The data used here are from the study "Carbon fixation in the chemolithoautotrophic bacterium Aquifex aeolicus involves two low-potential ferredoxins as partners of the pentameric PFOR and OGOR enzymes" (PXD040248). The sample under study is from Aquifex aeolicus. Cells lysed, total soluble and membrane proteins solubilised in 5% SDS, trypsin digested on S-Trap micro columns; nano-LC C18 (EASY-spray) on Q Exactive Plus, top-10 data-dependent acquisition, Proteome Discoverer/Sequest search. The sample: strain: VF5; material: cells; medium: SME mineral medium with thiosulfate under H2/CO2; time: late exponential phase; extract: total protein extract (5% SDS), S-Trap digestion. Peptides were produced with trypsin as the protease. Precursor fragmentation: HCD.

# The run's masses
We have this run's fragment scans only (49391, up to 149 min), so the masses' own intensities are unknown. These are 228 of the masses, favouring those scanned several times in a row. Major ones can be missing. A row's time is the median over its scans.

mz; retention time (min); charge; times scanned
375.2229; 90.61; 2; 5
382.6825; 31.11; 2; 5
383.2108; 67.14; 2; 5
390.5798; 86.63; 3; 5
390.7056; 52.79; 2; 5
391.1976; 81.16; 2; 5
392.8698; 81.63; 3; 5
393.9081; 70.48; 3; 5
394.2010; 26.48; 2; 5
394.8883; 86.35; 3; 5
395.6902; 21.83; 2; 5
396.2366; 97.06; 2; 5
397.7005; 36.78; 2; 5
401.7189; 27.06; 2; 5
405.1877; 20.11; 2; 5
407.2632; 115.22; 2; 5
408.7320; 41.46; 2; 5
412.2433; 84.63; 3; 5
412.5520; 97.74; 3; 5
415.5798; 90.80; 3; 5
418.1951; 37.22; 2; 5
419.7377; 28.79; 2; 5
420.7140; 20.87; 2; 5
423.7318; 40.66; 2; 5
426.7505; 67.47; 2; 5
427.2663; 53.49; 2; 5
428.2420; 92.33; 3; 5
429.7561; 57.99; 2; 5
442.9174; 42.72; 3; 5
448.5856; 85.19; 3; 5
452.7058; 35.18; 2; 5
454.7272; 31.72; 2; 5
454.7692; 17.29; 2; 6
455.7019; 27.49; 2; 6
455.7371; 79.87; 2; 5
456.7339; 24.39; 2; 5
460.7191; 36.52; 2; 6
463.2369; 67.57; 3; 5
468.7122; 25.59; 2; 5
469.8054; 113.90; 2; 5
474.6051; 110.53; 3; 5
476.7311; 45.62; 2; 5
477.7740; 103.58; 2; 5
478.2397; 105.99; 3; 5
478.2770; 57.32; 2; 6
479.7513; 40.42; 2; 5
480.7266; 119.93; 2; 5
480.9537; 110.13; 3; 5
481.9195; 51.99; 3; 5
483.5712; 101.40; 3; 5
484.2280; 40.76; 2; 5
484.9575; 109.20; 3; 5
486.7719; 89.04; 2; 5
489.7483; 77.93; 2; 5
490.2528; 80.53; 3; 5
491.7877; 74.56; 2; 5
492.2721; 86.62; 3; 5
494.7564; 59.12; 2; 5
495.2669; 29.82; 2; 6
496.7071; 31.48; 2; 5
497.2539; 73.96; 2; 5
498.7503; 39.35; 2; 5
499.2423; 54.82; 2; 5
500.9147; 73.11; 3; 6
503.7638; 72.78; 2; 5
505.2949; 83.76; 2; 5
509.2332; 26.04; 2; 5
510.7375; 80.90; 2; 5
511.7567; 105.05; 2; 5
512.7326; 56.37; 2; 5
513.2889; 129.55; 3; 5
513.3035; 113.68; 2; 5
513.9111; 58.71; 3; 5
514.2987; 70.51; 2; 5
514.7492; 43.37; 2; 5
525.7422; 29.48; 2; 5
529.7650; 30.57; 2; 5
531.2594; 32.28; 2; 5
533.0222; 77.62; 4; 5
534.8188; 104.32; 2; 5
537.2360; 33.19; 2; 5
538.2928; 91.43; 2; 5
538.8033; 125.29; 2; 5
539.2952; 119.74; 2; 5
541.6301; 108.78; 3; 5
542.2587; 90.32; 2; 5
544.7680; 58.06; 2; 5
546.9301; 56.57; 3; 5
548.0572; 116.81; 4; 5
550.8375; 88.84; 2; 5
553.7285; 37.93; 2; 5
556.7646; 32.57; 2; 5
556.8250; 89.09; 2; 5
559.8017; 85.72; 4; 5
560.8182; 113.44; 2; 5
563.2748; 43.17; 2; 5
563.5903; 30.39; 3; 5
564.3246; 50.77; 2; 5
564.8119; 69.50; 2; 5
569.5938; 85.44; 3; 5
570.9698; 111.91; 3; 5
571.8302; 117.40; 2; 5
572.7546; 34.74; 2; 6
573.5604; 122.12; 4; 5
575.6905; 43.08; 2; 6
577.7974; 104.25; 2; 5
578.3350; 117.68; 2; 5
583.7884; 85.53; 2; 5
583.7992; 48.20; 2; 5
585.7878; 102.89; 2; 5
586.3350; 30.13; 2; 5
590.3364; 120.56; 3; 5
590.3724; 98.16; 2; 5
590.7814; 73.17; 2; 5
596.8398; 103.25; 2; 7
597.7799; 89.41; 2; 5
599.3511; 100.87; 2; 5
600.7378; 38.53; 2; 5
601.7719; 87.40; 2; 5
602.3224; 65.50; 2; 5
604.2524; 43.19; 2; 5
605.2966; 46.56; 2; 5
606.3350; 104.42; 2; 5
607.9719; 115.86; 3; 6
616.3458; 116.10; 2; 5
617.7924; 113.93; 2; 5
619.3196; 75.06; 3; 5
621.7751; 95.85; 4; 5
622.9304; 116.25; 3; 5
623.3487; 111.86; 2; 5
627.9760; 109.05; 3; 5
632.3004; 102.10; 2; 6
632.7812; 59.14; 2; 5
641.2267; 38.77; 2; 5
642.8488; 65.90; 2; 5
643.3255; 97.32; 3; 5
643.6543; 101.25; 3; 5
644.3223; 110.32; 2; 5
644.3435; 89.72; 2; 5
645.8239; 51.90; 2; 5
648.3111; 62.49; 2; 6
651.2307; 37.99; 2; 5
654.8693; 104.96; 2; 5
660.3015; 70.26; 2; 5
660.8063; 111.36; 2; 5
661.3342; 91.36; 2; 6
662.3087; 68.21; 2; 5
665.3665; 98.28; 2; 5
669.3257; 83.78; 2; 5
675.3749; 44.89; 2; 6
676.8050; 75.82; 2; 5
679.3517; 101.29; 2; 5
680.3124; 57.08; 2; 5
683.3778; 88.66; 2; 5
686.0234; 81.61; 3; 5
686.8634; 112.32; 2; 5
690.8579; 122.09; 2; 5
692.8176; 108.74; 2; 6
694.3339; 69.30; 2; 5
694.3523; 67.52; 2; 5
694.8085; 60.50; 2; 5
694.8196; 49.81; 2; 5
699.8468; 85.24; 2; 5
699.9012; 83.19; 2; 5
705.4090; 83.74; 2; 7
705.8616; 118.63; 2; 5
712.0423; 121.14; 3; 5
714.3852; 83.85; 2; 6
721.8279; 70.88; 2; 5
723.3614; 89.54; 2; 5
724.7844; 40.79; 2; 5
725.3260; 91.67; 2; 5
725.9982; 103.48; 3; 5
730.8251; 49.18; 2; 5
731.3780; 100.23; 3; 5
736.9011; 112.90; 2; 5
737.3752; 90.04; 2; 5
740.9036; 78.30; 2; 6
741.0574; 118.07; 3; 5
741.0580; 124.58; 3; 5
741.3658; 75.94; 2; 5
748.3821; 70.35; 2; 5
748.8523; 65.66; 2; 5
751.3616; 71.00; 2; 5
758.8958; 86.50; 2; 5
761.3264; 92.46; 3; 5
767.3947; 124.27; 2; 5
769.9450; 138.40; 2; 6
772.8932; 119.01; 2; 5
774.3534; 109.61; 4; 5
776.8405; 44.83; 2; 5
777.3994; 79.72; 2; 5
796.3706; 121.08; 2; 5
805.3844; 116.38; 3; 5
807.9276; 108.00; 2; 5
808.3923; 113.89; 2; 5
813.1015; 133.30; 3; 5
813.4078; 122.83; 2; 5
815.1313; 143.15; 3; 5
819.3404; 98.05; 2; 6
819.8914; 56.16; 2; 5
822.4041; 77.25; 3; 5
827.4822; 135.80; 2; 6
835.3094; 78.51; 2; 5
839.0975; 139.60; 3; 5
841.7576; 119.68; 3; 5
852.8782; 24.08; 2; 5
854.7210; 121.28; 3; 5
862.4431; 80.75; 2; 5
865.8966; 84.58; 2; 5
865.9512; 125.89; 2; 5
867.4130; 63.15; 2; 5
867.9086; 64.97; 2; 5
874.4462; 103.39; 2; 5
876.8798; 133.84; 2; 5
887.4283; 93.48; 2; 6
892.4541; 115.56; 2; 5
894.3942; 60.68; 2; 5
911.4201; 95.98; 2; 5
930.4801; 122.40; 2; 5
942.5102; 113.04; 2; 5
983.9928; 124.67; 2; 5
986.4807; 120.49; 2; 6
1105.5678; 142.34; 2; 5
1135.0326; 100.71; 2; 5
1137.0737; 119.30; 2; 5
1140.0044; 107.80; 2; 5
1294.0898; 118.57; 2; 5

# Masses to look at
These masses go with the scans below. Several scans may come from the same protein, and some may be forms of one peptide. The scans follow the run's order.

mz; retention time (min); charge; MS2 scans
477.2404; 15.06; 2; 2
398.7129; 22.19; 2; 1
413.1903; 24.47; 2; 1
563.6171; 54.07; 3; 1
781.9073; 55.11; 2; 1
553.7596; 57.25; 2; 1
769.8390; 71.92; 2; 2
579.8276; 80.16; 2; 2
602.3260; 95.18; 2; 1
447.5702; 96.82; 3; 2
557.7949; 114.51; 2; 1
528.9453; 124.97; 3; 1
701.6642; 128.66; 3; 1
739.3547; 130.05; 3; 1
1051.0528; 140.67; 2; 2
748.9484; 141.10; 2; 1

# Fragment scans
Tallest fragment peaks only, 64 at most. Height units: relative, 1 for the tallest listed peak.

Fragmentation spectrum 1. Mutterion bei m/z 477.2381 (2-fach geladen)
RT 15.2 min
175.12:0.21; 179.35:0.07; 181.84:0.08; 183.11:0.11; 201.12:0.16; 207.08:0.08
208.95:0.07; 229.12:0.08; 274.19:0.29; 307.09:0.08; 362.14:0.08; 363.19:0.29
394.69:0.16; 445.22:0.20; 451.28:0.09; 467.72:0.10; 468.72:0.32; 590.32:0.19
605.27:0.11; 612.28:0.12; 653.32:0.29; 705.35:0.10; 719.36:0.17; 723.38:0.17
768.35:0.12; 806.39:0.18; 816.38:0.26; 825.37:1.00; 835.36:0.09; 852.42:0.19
Fragment ions: 825.37 [y7] | 468.72 [p-NH3(2+)] | 653.32 [y5] | 274.19 [y2] | 175.12 [y1] | 201.12 [int. EV-CO] | 768.35 [y6] | 229.12 [int. EV]
Sequences that fit:
1. KGDYSEVR [0.99]
Likely co-fragmented peptide: M[Oxidation]SENLSEK [z=2] - 363.19 [y3] | 590.32 [y5] | 719.36 [y6] | 806.39 [y7]

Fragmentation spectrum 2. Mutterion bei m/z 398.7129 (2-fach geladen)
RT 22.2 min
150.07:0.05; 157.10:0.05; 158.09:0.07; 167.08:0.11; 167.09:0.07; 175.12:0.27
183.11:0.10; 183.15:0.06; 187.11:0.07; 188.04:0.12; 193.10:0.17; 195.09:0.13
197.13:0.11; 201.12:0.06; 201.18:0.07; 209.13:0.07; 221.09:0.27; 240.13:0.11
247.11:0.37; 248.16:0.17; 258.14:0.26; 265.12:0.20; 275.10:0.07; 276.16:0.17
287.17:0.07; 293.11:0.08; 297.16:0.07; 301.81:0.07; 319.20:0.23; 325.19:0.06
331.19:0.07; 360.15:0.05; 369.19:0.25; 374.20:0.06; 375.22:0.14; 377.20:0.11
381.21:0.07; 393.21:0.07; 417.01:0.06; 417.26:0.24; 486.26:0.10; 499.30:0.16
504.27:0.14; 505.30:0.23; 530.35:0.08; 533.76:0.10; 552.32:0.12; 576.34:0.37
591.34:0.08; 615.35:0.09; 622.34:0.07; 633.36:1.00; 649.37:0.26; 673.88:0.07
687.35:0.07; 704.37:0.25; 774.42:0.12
Fragment ions: 633.36 [y7] | 576.34 [y6] | 221.09 [b2] | 258.14 [int. ASV] | 505.30 [y5] | 319.20 [y3] | 193.10 [a2] | 248.16 [y2] | 240.13 [int. ASV-H2O] | 615.35 [y7-H2O] | 201.12 [y4-NH3(2+)]
Sequences that fit:
1. YGASVATK [0.99]

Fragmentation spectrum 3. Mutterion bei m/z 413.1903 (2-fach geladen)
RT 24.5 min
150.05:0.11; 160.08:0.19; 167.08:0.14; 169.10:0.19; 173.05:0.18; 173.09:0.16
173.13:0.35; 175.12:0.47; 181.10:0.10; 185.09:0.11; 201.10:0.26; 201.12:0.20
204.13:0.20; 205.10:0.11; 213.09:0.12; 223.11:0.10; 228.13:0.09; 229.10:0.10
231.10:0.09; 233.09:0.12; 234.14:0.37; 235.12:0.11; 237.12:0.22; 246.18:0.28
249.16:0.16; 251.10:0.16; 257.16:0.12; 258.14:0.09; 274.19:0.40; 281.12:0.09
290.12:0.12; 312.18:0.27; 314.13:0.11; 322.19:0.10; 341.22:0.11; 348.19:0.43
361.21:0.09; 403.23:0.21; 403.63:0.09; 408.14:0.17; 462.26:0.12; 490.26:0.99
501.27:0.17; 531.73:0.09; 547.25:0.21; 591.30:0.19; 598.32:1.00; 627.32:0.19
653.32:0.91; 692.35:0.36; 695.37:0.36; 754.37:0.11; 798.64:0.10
Against scan 1, the neutral mass is about 128.10 Da lighter. The peaks in common include scan 1's y1, y2 and y5.
Fragment ions: 490.26 [y4] | 653.32 [y5] | 175.12 [y1] | 274.19 [y2] | 237.12 [y4-NH3(2+)] | 403.23 [y3] | 173.05 [b2] | 257.16 [y2-NH3]
Sequences that fit:
1. GDYSEVR [0.99]

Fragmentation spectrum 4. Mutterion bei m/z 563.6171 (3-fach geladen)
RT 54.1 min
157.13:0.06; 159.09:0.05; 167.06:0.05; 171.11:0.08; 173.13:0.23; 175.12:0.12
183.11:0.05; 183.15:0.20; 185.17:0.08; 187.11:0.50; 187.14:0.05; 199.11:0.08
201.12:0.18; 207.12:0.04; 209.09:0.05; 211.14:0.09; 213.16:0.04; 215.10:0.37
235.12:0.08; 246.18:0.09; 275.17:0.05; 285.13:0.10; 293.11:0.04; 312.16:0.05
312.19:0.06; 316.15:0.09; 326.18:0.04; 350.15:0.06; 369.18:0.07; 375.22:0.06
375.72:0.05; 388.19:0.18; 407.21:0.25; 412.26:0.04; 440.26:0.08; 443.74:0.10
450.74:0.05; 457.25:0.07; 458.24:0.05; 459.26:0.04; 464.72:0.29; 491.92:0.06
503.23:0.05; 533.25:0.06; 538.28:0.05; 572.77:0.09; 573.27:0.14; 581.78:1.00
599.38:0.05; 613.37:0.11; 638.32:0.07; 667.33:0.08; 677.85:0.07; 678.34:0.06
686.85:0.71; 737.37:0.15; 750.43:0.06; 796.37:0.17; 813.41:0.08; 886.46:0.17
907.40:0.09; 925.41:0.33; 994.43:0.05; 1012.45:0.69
Fragment ions: no assignments
Sequences that fit: unknown

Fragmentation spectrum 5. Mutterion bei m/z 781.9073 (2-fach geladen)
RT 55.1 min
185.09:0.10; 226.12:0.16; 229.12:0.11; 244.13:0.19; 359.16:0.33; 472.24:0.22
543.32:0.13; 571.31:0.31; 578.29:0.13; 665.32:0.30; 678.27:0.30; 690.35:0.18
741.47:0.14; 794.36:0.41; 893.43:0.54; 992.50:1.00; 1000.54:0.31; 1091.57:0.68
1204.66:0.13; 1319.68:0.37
Fragment ions: 992.50 [y9] | 1091.57 [y10] | 893.43 [y8] | 794.36 [y7] | 1319.68 [y12] | 359.16 [b3] | 571.31 [b5] | 665.32 [y6] | 472.24 [b4] | 244.13 [b2] | 226.12 [b2-H2O] | 1204.66 [y11] | 578.29 [y5] | 229.12 [int. DI]
Sequences that fit:
1. DKDIVVVESSTSQR [0.99]

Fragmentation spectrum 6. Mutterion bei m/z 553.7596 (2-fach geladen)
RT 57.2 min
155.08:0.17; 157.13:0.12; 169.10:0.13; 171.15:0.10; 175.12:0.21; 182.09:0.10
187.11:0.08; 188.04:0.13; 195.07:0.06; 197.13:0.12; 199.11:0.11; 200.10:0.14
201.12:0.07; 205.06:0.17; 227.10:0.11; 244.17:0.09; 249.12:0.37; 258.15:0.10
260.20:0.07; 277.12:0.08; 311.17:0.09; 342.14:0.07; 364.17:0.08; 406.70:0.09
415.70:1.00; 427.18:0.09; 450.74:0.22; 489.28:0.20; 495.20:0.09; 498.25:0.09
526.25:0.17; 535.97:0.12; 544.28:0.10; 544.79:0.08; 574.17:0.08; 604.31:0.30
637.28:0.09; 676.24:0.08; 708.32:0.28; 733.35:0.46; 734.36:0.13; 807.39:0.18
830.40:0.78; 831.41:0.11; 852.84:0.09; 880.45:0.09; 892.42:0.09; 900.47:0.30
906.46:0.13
Fragment ions: 415.70 [y7(2+)] | 830.40 [y7] | 733.35 [y6] | 249.12 [a2] | 604.31 [y5] | 175.12 [y1] | 489.28 [y4] | 199.11 [int. PE-CO] | 227.10 [int. PE] | 406.70 [y7-H2O(2+)] | 277.12 [b2]
Sequences that fit:
1. EFPEDSQVR [0.99]

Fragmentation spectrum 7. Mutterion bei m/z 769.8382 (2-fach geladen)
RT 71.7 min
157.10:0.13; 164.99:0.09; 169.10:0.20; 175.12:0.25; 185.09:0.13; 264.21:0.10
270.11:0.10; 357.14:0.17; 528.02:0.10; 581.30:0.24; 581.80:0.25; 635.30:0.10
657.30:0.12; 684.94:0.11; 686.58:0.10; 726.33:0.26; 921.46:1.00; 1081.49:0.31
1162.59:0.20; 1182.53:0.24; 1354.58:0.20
Fragment ions: 921.46 [y8] | 1081.49 [y9] | 726.33 [y13(2+)] | 175.12 [y1] | 1182.53 [y10] | 1354.58 [y12] | 357.14 [b4] | 157.10 [a2] | 185.09 [b2] | 270.11 [int. PGD]
Sequences that fit:
1. SPGDTC[Carbamidomethyl]PVC[Carbamidomethyl]GGIYR [0.90]

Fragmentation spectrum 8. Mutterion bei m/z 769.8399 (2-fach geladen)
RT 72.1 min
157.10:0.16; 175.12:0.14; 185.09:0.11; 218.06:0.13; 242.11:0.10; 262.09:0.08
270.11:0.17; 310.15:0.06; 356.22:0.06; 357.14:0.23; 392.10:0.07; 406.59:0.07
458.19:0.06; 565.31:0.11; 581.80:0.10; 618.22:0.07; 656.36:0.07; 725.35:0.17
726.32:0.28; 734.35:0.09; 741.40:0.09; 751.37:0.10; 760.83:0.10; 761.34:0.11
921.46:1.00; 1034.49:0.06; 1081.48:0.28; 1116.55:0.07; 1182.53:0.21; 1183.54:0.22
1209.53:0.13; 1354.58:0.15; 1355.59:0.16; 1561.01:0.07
Same precursor as scan 7 and at about the same time. The peaks in common include scan 7's b2, b4, y1, y8, y9, y10, y12 and y13(2+).
Fragment ions: 921.46 [y8] | 1081.48 [y9] | 726.32 [y13(2+)] | 357.14 [b4] | 1183.54 [y10 iso1] | 1182.53 [y10] | 725.35 [y6] | 270.11 [int. PGD] | 1355.59 [y12 iso1] | 157.10 [a2] | 1354.58 [y12] | 175.12 [y1] | 218.06 [int. C[Carbamidomethyl]G] | 185.09 [b2] | 565.31 [y5] | 761.34 [p-NH3(2+)] | 242.11 [b3] | 760.83 [p-H2O(2+)] | 262.09 [int. TC[Carbamidomethyl]] | 618.22 [b6] | 458.19 [b5]
Sequences that fit:
1. SPGDTC[Carbamidomethyl]PVC[Carbamidomethyl]GGIYR [0.99]

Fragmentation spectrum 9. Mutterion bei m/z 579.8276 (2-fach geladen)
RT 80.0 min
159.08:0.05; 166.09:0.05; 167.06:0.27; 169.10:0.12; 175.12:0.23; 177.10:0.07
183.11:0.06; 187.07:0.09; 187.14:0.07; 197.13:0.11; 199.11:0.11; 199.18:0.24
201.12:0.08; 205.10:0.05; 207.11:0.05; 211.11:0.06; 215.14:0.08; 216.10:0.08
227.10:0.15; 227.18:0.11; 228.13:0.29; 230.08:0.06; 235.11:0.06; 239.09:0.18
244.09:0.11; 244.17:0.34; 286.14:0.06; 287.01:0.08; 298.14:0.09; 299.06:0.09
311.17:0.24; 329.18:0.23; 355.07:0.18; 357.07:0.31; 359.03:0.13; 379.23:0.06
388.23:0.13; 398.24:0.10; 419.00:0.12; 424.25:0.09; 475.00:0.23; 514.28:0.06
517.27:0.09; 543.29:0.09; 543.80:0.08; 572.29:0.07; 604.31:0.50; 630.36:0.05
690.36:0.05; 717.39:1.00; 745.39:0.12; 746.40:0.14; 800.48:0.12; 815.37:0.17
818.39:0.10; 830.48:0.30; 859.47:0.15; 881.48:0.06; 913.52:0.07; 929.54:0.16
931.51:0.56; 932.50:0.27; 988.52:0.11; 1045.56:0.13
Fragment ions: 717.39 [y7] | 604.31 [y6] | 830.48 [y8] | 228.13 [b2] | 199.18 [int. IL-CO] | 311.17 [b3-H2O] | 175.12 [y1] | 329.18 [b3] | 1045.56 [y10] | 388.23 [y4] | 244.09 [int. EGG] | 227.18 [int. IL] | 197.13 [int. TI-H2O] | 517.27 [y5] | 187.07 [int. EG] | 424.25 [b4-H2O] | 201.12 [int. LS] | 216.10 [int. NT] | 215.14 [int. TI] | 187.14 [int. TI-CO] | 183.11 [int. LS-H2O] | 211.11 [b2-NH3] | 514.28 [y10-H2O(2+)] | 159.08 [int. EG-CO]
Sequences that fit:
1. INTILSEGGVR [0.99]

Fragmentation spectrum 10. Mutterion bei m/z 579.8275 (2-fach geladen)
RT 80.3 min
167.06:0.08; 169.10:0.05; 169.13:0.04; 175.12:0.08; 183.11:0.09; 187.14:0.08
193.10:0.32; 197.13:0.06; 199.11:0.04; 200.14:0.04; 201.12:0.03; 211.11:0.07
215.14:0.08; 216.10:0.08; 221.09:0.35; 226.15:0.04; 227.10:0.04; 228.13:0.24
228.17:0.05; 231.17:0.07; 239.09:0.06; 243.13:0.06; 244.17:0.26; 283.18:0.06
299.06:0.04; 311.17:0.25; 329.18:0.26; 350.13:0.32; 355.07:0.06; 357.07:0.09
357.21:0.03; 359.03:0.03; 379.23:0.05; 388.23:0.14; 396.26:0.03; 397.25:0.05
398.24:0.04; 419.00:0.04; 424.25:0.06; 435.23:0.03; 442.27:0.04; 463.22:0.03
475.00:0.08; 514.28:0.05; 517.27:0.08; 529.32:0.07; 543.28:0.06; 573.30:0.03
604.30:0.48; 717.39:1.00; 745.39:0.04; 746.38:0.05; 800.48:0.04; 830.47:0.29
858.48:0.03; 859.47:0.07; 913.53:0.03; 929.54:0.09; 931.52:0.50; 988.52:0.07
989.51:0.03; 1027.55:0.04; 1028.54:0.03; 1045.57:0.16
Same precursor as scan 9 and at about the same time. The peaks in common include scan 9's b3, y1, y4, y5, y6, y7, y8 and y10.
Fragment ions: 717.39 [y7] | 931.52 [y9] | 604.30 [y6] | 830.47 [y8] | 329.18 [b3] | 311.17 [b3-H2O] | 228.13 [b2] | 1045.57 [y10] | 388.23 [y4] | 183.11 [int. LS-H2O] | 517.27 [y5] | 187.14 [int. TI-CO] | 215.14 [int. TI] | 216.10 [int. NT] | 175.12 [y1] | 211.11 [b2-NH3] | 424.25 [b4-H2O] | 197.13 [int. TI-H2O] | 514.28 [y10-H2O(2+)] | 200.14 [a2] | 1027.55 [y10-H2O] | 442.27 [b4] | 1028.54 [y10-NH3] | 201.12 [int. LS]
Sequences that fit:
1. INTILSEGGVR [0.99]

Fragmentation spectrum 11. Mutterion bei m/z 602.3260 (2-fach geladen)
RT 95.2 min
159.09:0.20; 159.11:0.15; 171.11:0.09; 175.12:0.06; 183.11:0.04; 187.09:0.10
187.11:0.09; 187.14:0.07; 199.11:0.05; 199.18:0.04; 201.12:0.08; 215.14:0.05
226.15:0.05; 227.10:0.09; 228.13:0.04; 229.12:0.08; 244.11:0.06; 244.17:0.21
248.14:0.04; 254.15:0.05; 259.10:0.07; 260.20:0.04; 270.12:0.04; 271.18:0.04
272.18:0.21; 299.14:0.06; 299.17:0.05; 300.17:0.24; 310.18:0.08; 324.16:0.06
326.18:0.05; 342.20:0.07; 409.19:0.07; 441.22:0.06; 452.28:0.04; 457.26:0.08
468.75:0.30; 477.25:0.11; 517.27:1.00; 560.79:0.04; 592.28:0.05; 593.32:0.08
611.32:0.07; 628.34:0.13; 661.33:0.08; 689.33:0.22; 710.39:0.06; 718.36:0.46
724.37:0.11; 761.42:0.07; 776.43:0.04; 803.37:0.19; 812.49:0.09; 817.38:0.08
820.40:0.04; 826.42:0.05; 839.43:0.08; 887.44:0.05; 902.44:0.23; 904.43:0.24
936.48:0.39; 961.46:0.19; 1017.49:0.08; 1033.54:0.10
Fragment ions: 517.27 [y9(2+)] | 936.48 [y8] | 468.75 [y8(2+)] | 1033.54 [y9] | 171.11 [b2] | 839.43 [y7] | 310.18 [y2] | 593.32 [b6] | 611.32 [y5] | 710.39 [y6] | 324.16 [int. PPE] | 441.22 [y3]
Sequences that fit:
1. VAPPEVGIMYK [0.99]

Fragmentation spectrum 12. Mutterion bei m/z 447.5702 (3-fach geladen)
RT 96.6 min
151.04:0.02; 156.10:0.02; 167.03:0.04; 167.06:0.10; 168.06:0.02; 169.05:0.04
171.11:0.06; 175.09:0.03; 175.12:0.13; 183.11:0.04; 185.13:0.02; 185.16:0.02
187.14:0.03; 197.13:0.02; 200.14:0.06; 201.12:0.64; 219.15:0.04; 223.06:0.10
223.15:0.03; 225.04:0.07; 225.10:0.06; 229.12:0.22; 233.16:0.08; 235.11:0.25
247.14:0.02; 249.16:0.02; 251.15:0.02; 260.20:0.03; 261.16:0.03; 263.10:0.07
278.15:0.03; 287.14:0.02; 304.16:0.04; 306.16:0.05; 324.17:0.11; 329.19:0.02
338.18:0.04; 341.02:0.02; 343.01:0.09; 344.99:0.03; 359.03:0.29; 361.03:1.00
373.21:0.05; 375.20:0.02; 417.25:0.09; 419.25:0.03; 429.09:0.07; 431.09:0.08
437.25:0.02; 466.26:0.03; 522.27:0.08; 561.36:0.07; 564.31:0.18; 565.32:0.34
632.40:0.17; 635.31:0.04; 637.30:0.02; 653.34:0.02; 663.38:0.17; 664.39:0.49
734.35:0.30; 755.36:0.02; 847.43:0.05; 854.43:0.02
Fragment ions: 734.35 [y6] | 175.12 [y1] | 522.27 [y4] | 171.11 [b2] | 847.43 [y7] | 304.16 [y2] | 287.14 [y2-NH3] | 375.20 [y3] | 637.30 [y5]
Sequences that fit:
1. GIVSHIPDFAER [0.90]

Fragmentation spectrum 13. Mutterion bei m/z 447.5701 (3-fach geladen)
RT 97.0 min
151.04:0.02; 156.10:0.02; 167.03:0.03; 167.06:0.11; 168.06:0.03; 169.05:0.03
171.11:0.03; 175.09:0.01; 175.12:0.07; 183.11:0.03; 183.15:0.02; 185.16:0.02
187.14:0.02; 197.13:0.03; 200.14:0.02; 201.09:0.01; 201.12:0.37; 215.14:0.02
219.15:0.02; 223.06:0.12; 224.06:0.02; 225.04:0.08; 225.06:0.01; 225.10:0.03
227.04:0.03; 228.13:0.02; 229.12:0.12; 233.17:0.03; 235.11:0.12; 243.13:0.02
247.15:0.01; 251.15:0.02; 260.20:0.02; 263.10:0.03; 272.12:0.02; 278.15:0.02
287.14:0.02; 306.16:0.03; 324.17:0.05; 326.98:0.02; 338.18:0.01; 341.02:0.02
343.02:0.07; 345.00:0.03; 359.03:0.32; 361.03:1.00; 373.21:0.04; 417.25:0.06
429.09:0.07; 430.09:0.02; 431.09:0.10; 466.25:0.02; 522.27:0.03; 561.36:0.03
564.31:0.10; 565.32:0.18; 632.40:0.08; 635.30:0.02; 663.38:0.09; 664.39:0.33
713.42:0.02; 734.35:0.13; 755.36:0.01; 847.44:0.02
Same precursor as scan 12 and at about the same time. The peaks in common include that scan's b2, y1, y4, y6 and y7.
Fragment ions: 734.35 [y6] | 175.12 [y1] | 522.27 [y4] | 171.11 [b2] | 847.44 [y7] | 287.14 [y2-NH3]
Sequences that fit:
1. GIVSHIPDFAER [0.65]

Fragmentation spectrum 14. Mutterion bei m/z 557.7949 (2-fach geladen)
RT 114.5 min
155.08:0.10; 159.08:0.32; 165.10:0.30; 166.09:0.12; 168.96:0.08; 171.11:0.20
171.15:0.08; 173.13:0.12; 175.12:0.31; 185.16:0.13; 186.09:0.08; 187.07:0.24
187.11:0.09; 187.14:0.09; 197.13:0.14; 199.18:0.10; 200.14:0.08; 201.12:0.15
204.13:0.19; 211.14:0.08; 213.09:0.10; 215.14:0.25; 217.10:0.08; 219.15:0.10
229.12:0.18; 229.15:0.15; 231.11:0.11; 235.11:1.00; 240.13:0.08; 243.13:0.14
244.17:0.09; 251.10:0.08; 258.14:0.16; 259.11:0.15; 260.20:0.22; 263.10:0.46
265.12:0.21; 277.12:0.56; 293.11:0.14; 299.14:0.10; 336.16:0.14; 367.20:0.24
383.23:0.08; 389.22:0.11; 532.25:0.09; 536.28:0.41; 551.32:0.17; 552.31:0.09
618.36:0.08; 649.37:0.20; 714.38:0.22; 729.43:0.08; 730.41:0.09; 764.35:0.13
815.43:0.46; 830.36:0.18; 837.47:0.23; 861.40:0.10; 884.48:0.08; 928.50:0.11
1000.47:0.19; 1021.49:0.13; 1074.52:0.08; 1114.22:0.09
Fragment ions: 815.43 [y7] | 159.08 [a2] | 187.07 [b2] | 367.20 [y3] | 714.38 [y6] | 204.13 [y2] | 551.32 [y5] | 187.11 [y2-NH3]
Sequences that fit:
1. DAITYALYGK [0.99]

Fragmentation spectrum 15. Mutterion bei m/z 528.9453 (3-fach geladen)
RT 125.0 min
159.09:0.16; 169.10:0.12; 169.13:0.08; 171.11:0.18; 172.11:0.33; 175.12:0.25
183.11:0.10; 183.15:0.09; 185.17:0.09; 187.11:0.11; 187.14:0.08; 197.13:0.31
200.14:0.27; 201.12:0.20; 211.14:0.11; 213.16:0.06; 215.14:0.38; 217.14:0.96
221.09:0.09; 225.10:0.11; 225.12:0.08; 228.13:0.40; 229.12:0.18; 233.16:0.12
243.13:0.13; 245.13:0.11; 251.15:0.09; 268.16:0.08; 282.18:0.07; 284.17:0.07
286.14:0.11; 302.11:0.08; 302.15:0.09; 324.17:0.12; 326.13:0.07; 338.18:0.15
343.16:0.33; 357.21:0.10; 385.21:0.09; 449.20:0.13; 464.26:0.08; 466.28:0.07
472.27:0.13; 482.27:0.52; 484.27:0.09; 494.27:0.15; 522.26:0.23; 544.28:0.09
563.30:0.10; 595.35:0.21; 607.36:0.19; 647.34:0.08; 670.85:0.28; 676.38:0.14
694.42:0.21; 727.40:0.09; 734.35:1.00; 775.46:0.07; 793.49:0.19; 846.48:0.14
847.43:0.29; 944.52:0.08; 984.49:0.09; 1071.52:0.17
Compared with scan 12, the neutral mass is about 244.13 Da heavier. Shared peaks include scan 12's y1, y4, y6 and y7.
Fragment ions: 734.35 [y6] | 217.14 [a2] | 847.43 [y7] | 670.85 [y12(2+)] | 175.12 [y1] | 522.26 [y4] | 1071.52 [y9] | 338.18 [int. SHI] | 324.17 [int. VSH] | 245.13 [b2] | 357.21 [int. GIVS] | 302.15 [b3] | 984.49 [y8] | 727.40 [y13(2+)]
Sequences that fit:
1. MIGIVSHIPDFAER [0.99]

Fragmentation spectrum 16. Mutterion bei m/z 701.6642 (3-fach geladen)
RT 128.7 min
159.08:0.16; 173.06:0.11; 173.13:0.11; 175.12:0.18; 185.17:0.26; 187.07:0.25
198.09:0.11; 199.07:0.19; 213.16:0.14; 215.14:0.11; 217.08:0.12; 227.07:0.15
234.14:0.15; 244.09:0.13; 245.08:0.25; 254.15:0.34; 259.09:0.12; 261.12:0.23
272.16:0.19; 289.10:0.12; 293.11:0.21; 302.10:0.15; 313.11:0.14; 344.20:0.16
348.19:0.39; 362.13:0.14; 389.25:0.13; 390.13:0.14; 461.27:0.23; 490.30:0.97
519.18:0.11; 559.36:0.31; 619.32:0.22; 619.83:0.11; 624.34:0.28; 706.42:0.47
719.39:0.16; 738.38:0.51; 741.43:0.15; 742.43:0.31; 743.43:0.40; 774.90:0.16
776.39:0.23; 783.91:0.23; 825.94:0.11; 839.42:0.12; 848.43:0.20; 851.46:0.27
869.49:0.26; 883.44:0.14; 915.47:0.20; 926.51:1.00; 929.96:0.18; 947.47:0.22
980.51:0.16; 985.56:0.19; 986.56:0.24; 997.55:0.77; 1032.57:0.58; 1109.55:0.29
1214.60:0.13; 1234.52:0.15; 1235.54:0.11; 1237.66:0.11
Fragment ions: 738.38 [y6] | 348.19 [y3] | 1109.55 [y9] | 624.34 [y5] | 851.46 [y7] | 245.08 [b2] | 461.27 [y4] | 783.91 [y13(2+)] | 619.32 [y10(2+)] | 848.43 [y14(2+)] | 929.96 [y15(2+)] | 719.39 [y12(2+)] | 774.90 [y13-H2O(2+)] | 980.51 [y8] | 234.14 [y2] | 227.07 [b2-H2O] | 1234.52 [b10-H2O] | 390.13 [b3-H2O] | 839.42 [y14-H2O(2+)] | 217.08 [a2] | 519.18 [b4-H2O] | 1237.66 [y10]
Sequences that fit:
1. EDYEESLKEEINYINSK [0.99]

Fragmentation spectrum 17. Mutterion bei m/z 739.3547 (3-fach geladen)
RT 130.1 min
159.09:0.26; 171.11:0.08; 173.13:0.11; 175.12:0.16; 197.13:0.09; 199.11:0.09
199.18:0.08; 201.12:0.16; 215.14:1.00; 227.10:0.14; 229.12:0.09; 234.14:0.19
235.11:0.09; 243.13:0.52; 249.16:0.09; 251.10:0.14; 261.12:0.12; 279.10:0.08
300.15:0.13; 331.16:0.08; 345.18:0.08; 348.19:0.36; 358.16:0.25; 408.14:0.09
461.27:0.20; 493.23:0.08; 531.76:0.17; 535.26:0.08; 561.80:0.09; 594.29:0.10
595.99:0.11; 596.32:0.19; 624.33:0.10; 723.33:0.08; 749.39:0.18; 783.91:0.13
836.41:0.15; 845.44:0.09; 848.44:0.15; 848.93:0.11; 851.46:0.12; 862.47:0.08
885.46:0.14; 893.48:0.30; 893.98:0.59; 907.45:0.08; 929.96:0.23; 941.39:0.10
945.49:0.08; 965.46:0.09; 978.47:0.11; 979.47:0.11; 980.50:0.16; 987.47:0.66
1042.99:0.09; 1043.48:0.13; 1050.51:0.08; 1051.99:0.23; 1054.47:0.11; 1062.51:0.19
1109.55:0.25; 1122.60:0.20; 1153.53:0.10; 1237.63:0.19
Relative to scan 16, the neutral mass is about 113.07 Da heavier. Shared peaks include that scan's y3, y4, y5, y7, y8, y9, y13(2+) and y15(2+).
Fragment ions: 215.14 [a2] | 987.47 [y16(2+)] | 243.13 [b2] | 348.19 [y3] | 358.16 [b3] | 1109.55 [y9] | 1051.99 [y17(2+)] | 929.96 [y15(2+)] | 461.27 [y4] | 234.14 [y2] | 1237.63 [y10] | 980.50 [y8] | 201.12 [int. SL] | 251.10 [int. DY-CO] | 1043.48 [y17-NH3(2+)] | 783.91 [y13(2+)] | 851.46 [y7] | 173.13 [int. SL-CO] | 978.47 [y16-H2O(2+)] | 624.33 [y5] | 1042.99 [y17-H2O(2+)] | 408.14 [int. EDY] | 279.10 [int. DY] | 331.16 [y3-NH3]
Sequences that fit:
1. LEDYEESLKEEINYINSK [0.99]

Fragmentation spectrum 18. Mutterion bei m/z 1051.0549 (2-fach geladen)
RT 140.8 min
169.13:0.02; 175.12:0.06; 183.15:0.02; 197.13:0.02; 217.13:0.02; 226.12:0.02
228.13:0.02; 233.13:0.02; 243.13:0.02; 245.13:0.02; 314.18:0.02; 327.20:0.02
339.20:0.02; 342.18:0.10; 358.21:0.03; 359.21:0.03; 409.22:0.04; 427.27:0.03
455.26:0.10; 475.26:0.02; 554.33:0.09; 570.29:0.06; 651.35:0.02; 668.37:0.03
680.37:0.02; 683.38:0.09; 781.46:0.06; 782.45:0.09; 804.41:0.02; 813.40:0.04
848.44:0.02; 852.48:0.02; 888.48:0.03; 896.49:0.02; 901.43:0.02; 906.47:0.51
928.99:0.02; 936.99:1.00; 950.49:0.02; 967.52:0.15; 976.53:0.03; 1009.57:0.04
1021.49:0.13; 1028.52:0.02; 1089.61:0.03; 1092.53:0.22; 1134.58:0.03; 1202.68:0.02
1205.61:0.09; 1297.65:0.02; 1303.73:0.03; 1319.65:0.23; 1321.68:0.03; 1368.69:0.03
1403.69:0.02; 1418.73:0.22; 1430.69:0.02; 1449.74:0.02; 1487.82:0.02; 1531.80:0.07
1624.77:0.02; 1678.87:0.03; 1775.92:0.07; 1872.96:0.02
Fragment ions: 936.99 [y17(2+)] | 906.47 [y8] | 1319.65 [y12] | 1092.53 [y10] | 1418.73 [y13] | 1021.49 [y9] | 455.26 [int. PPFI] | 342.18 [int. PPF] | 782.45 [b7] | 554.33 [int. PPFIV] | 1205.61 [y11] | 683.38 [b6] | 1531.80 [y14] | 1775.92 [y16] | 570.29 [b5] | 175.12 [y1] | 1009.57 [b9] | 409.22 [y3] | 1678.87 [y15] | 358.21 [int. PFI] | 668.37 [int. PPFIVN] | 888.48 [y16(2+)] | 327.20 [int. IVN] | 245.13 [int. PF] | 228.13 [int. NL] | 896.49 [b8] | 1872.96 [y17] | 1403.69 [b13-H2O] | 217.13 [int. PF-CO] | 680.37 [y6]
Sequences that fit:
1. LDPPFIVNLADPEATVYAR [0.99]

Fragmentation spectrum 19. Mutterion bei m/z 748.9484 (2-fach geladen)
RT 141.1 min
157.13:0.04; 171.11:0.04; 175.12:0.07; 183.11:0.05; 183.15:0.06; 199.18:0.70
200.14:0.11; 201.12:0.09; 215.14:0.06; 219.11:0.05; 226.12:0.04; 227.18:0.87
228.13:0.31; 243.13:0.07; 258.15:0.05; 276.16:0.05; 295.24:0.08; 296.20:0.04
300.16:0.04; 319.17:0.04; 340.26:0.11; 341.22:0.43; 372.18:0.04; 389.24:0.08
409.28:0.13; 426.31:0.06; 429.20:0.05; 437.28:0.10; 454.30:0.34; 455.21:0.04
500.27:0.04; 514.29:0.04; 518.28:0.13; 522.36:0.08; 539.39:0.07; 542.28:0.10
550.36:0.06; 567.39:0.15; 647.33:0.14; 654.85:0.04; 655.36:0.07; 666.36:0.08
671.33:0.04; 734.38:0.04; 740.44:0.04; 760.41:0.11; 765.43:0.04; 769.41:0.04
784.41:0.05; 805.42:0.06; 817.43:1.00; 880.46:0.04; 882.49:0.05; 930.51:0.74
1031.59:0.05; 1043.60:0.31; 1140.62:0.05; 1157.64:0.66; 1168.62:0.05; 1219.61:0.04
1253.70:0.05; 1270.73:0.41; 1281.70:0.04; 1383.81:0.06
Fragment ions: 817.43 [y7] | 227.18 [b2] | 930.51 [y8] | 199.18 [a2] | 1157.64 [y10] | 341.22 [int. LIN] | 1270.73 [y11] | 454.30 [b4] | 228.13 [int. IN] | 1043.60 [y9] | 567.39 [b5] | 647.33 [y5] | 518.28 [y4] | 200.14 [int. IN-CO] | 340.26 [b3] | 760.41 [y6] | 437.28 [b4-NH3] | 389.24 [y3] | 243.13 [int. LE] | 539.39 [a5] | 426.31 [a4] | 550.36 [b5-NH3] | 1383.81 [y12] | 215.14 [int. LE-CO] | 429.20 [int. GLEE] | 276.16 [y2] | 1140.62 [y10-NH3] | 1253.70 [y11-NH3] | 258.15 [y2-H2O] | 300.16 [int. GLE] | 171.11 [int. LG] | 372.18 [int. LEE] | 740.44 [p-NH3(2+)] | 500.27 [y4-H2O]
Sequences that fit:
1. ILINLLGLEELEK [0.99]

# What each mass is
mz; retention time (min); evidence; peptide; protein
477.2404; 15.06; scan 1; KGDYSEVR; rad50
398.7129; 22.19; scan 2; YGASVATK; rad50
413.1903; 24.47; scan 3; GDYSEVR; rad50
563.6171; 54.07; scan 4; unassigned; -
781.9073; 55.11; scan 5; DKDIVVVESSTSQR; rad50
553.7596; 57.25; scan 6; EFPEDSQVR; rad50
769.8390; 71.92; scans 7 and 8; SPGDTC[Carbamidomethyl]PVC[Carbamidomethyl]GGIYR; rad50
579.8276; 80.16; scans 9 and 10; INTILSEGGVR; fliL
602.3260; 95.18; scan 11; VAPPEVGIMYK; fliL
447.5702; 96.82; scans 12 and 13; GIVSHIPDFAER; rad50
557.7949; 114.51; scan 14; DAITYALYGK; rad50
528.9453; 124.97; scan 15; MIGIVSHIPDFAER; rad50
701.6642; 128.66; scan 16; EDYEESLKEEINYINSK; rad50
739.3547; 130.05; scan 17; LEDYEESLKEEINYINSK; rad50
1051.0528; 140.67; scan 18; LDPPFIVNLADPEATVYAR; fliL
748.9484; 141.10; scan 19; ILINLLGLEELEK; rad50

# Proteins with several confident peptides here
- Scans 1, 2, 3, 5, 6, 7, 8, 12, 14, 15, 16, 17 and 19: 12 peptides of Probable DNA double-strand break repair Rad50 ATPase (rad50, O67124). These scans cover residues 43-52, 56-63, 94-102, 156-168, 481-494, 634-651, 866-879, 945-958 and 968-975 of its 978 residues. Scan 13 may belong here too.
- Scans 9, 10, 11 and 18: 3 peptides of Flagellar protein FliL (fliL, O67712). These scans cover residues 54-83 and 139-149 of its 161 residues.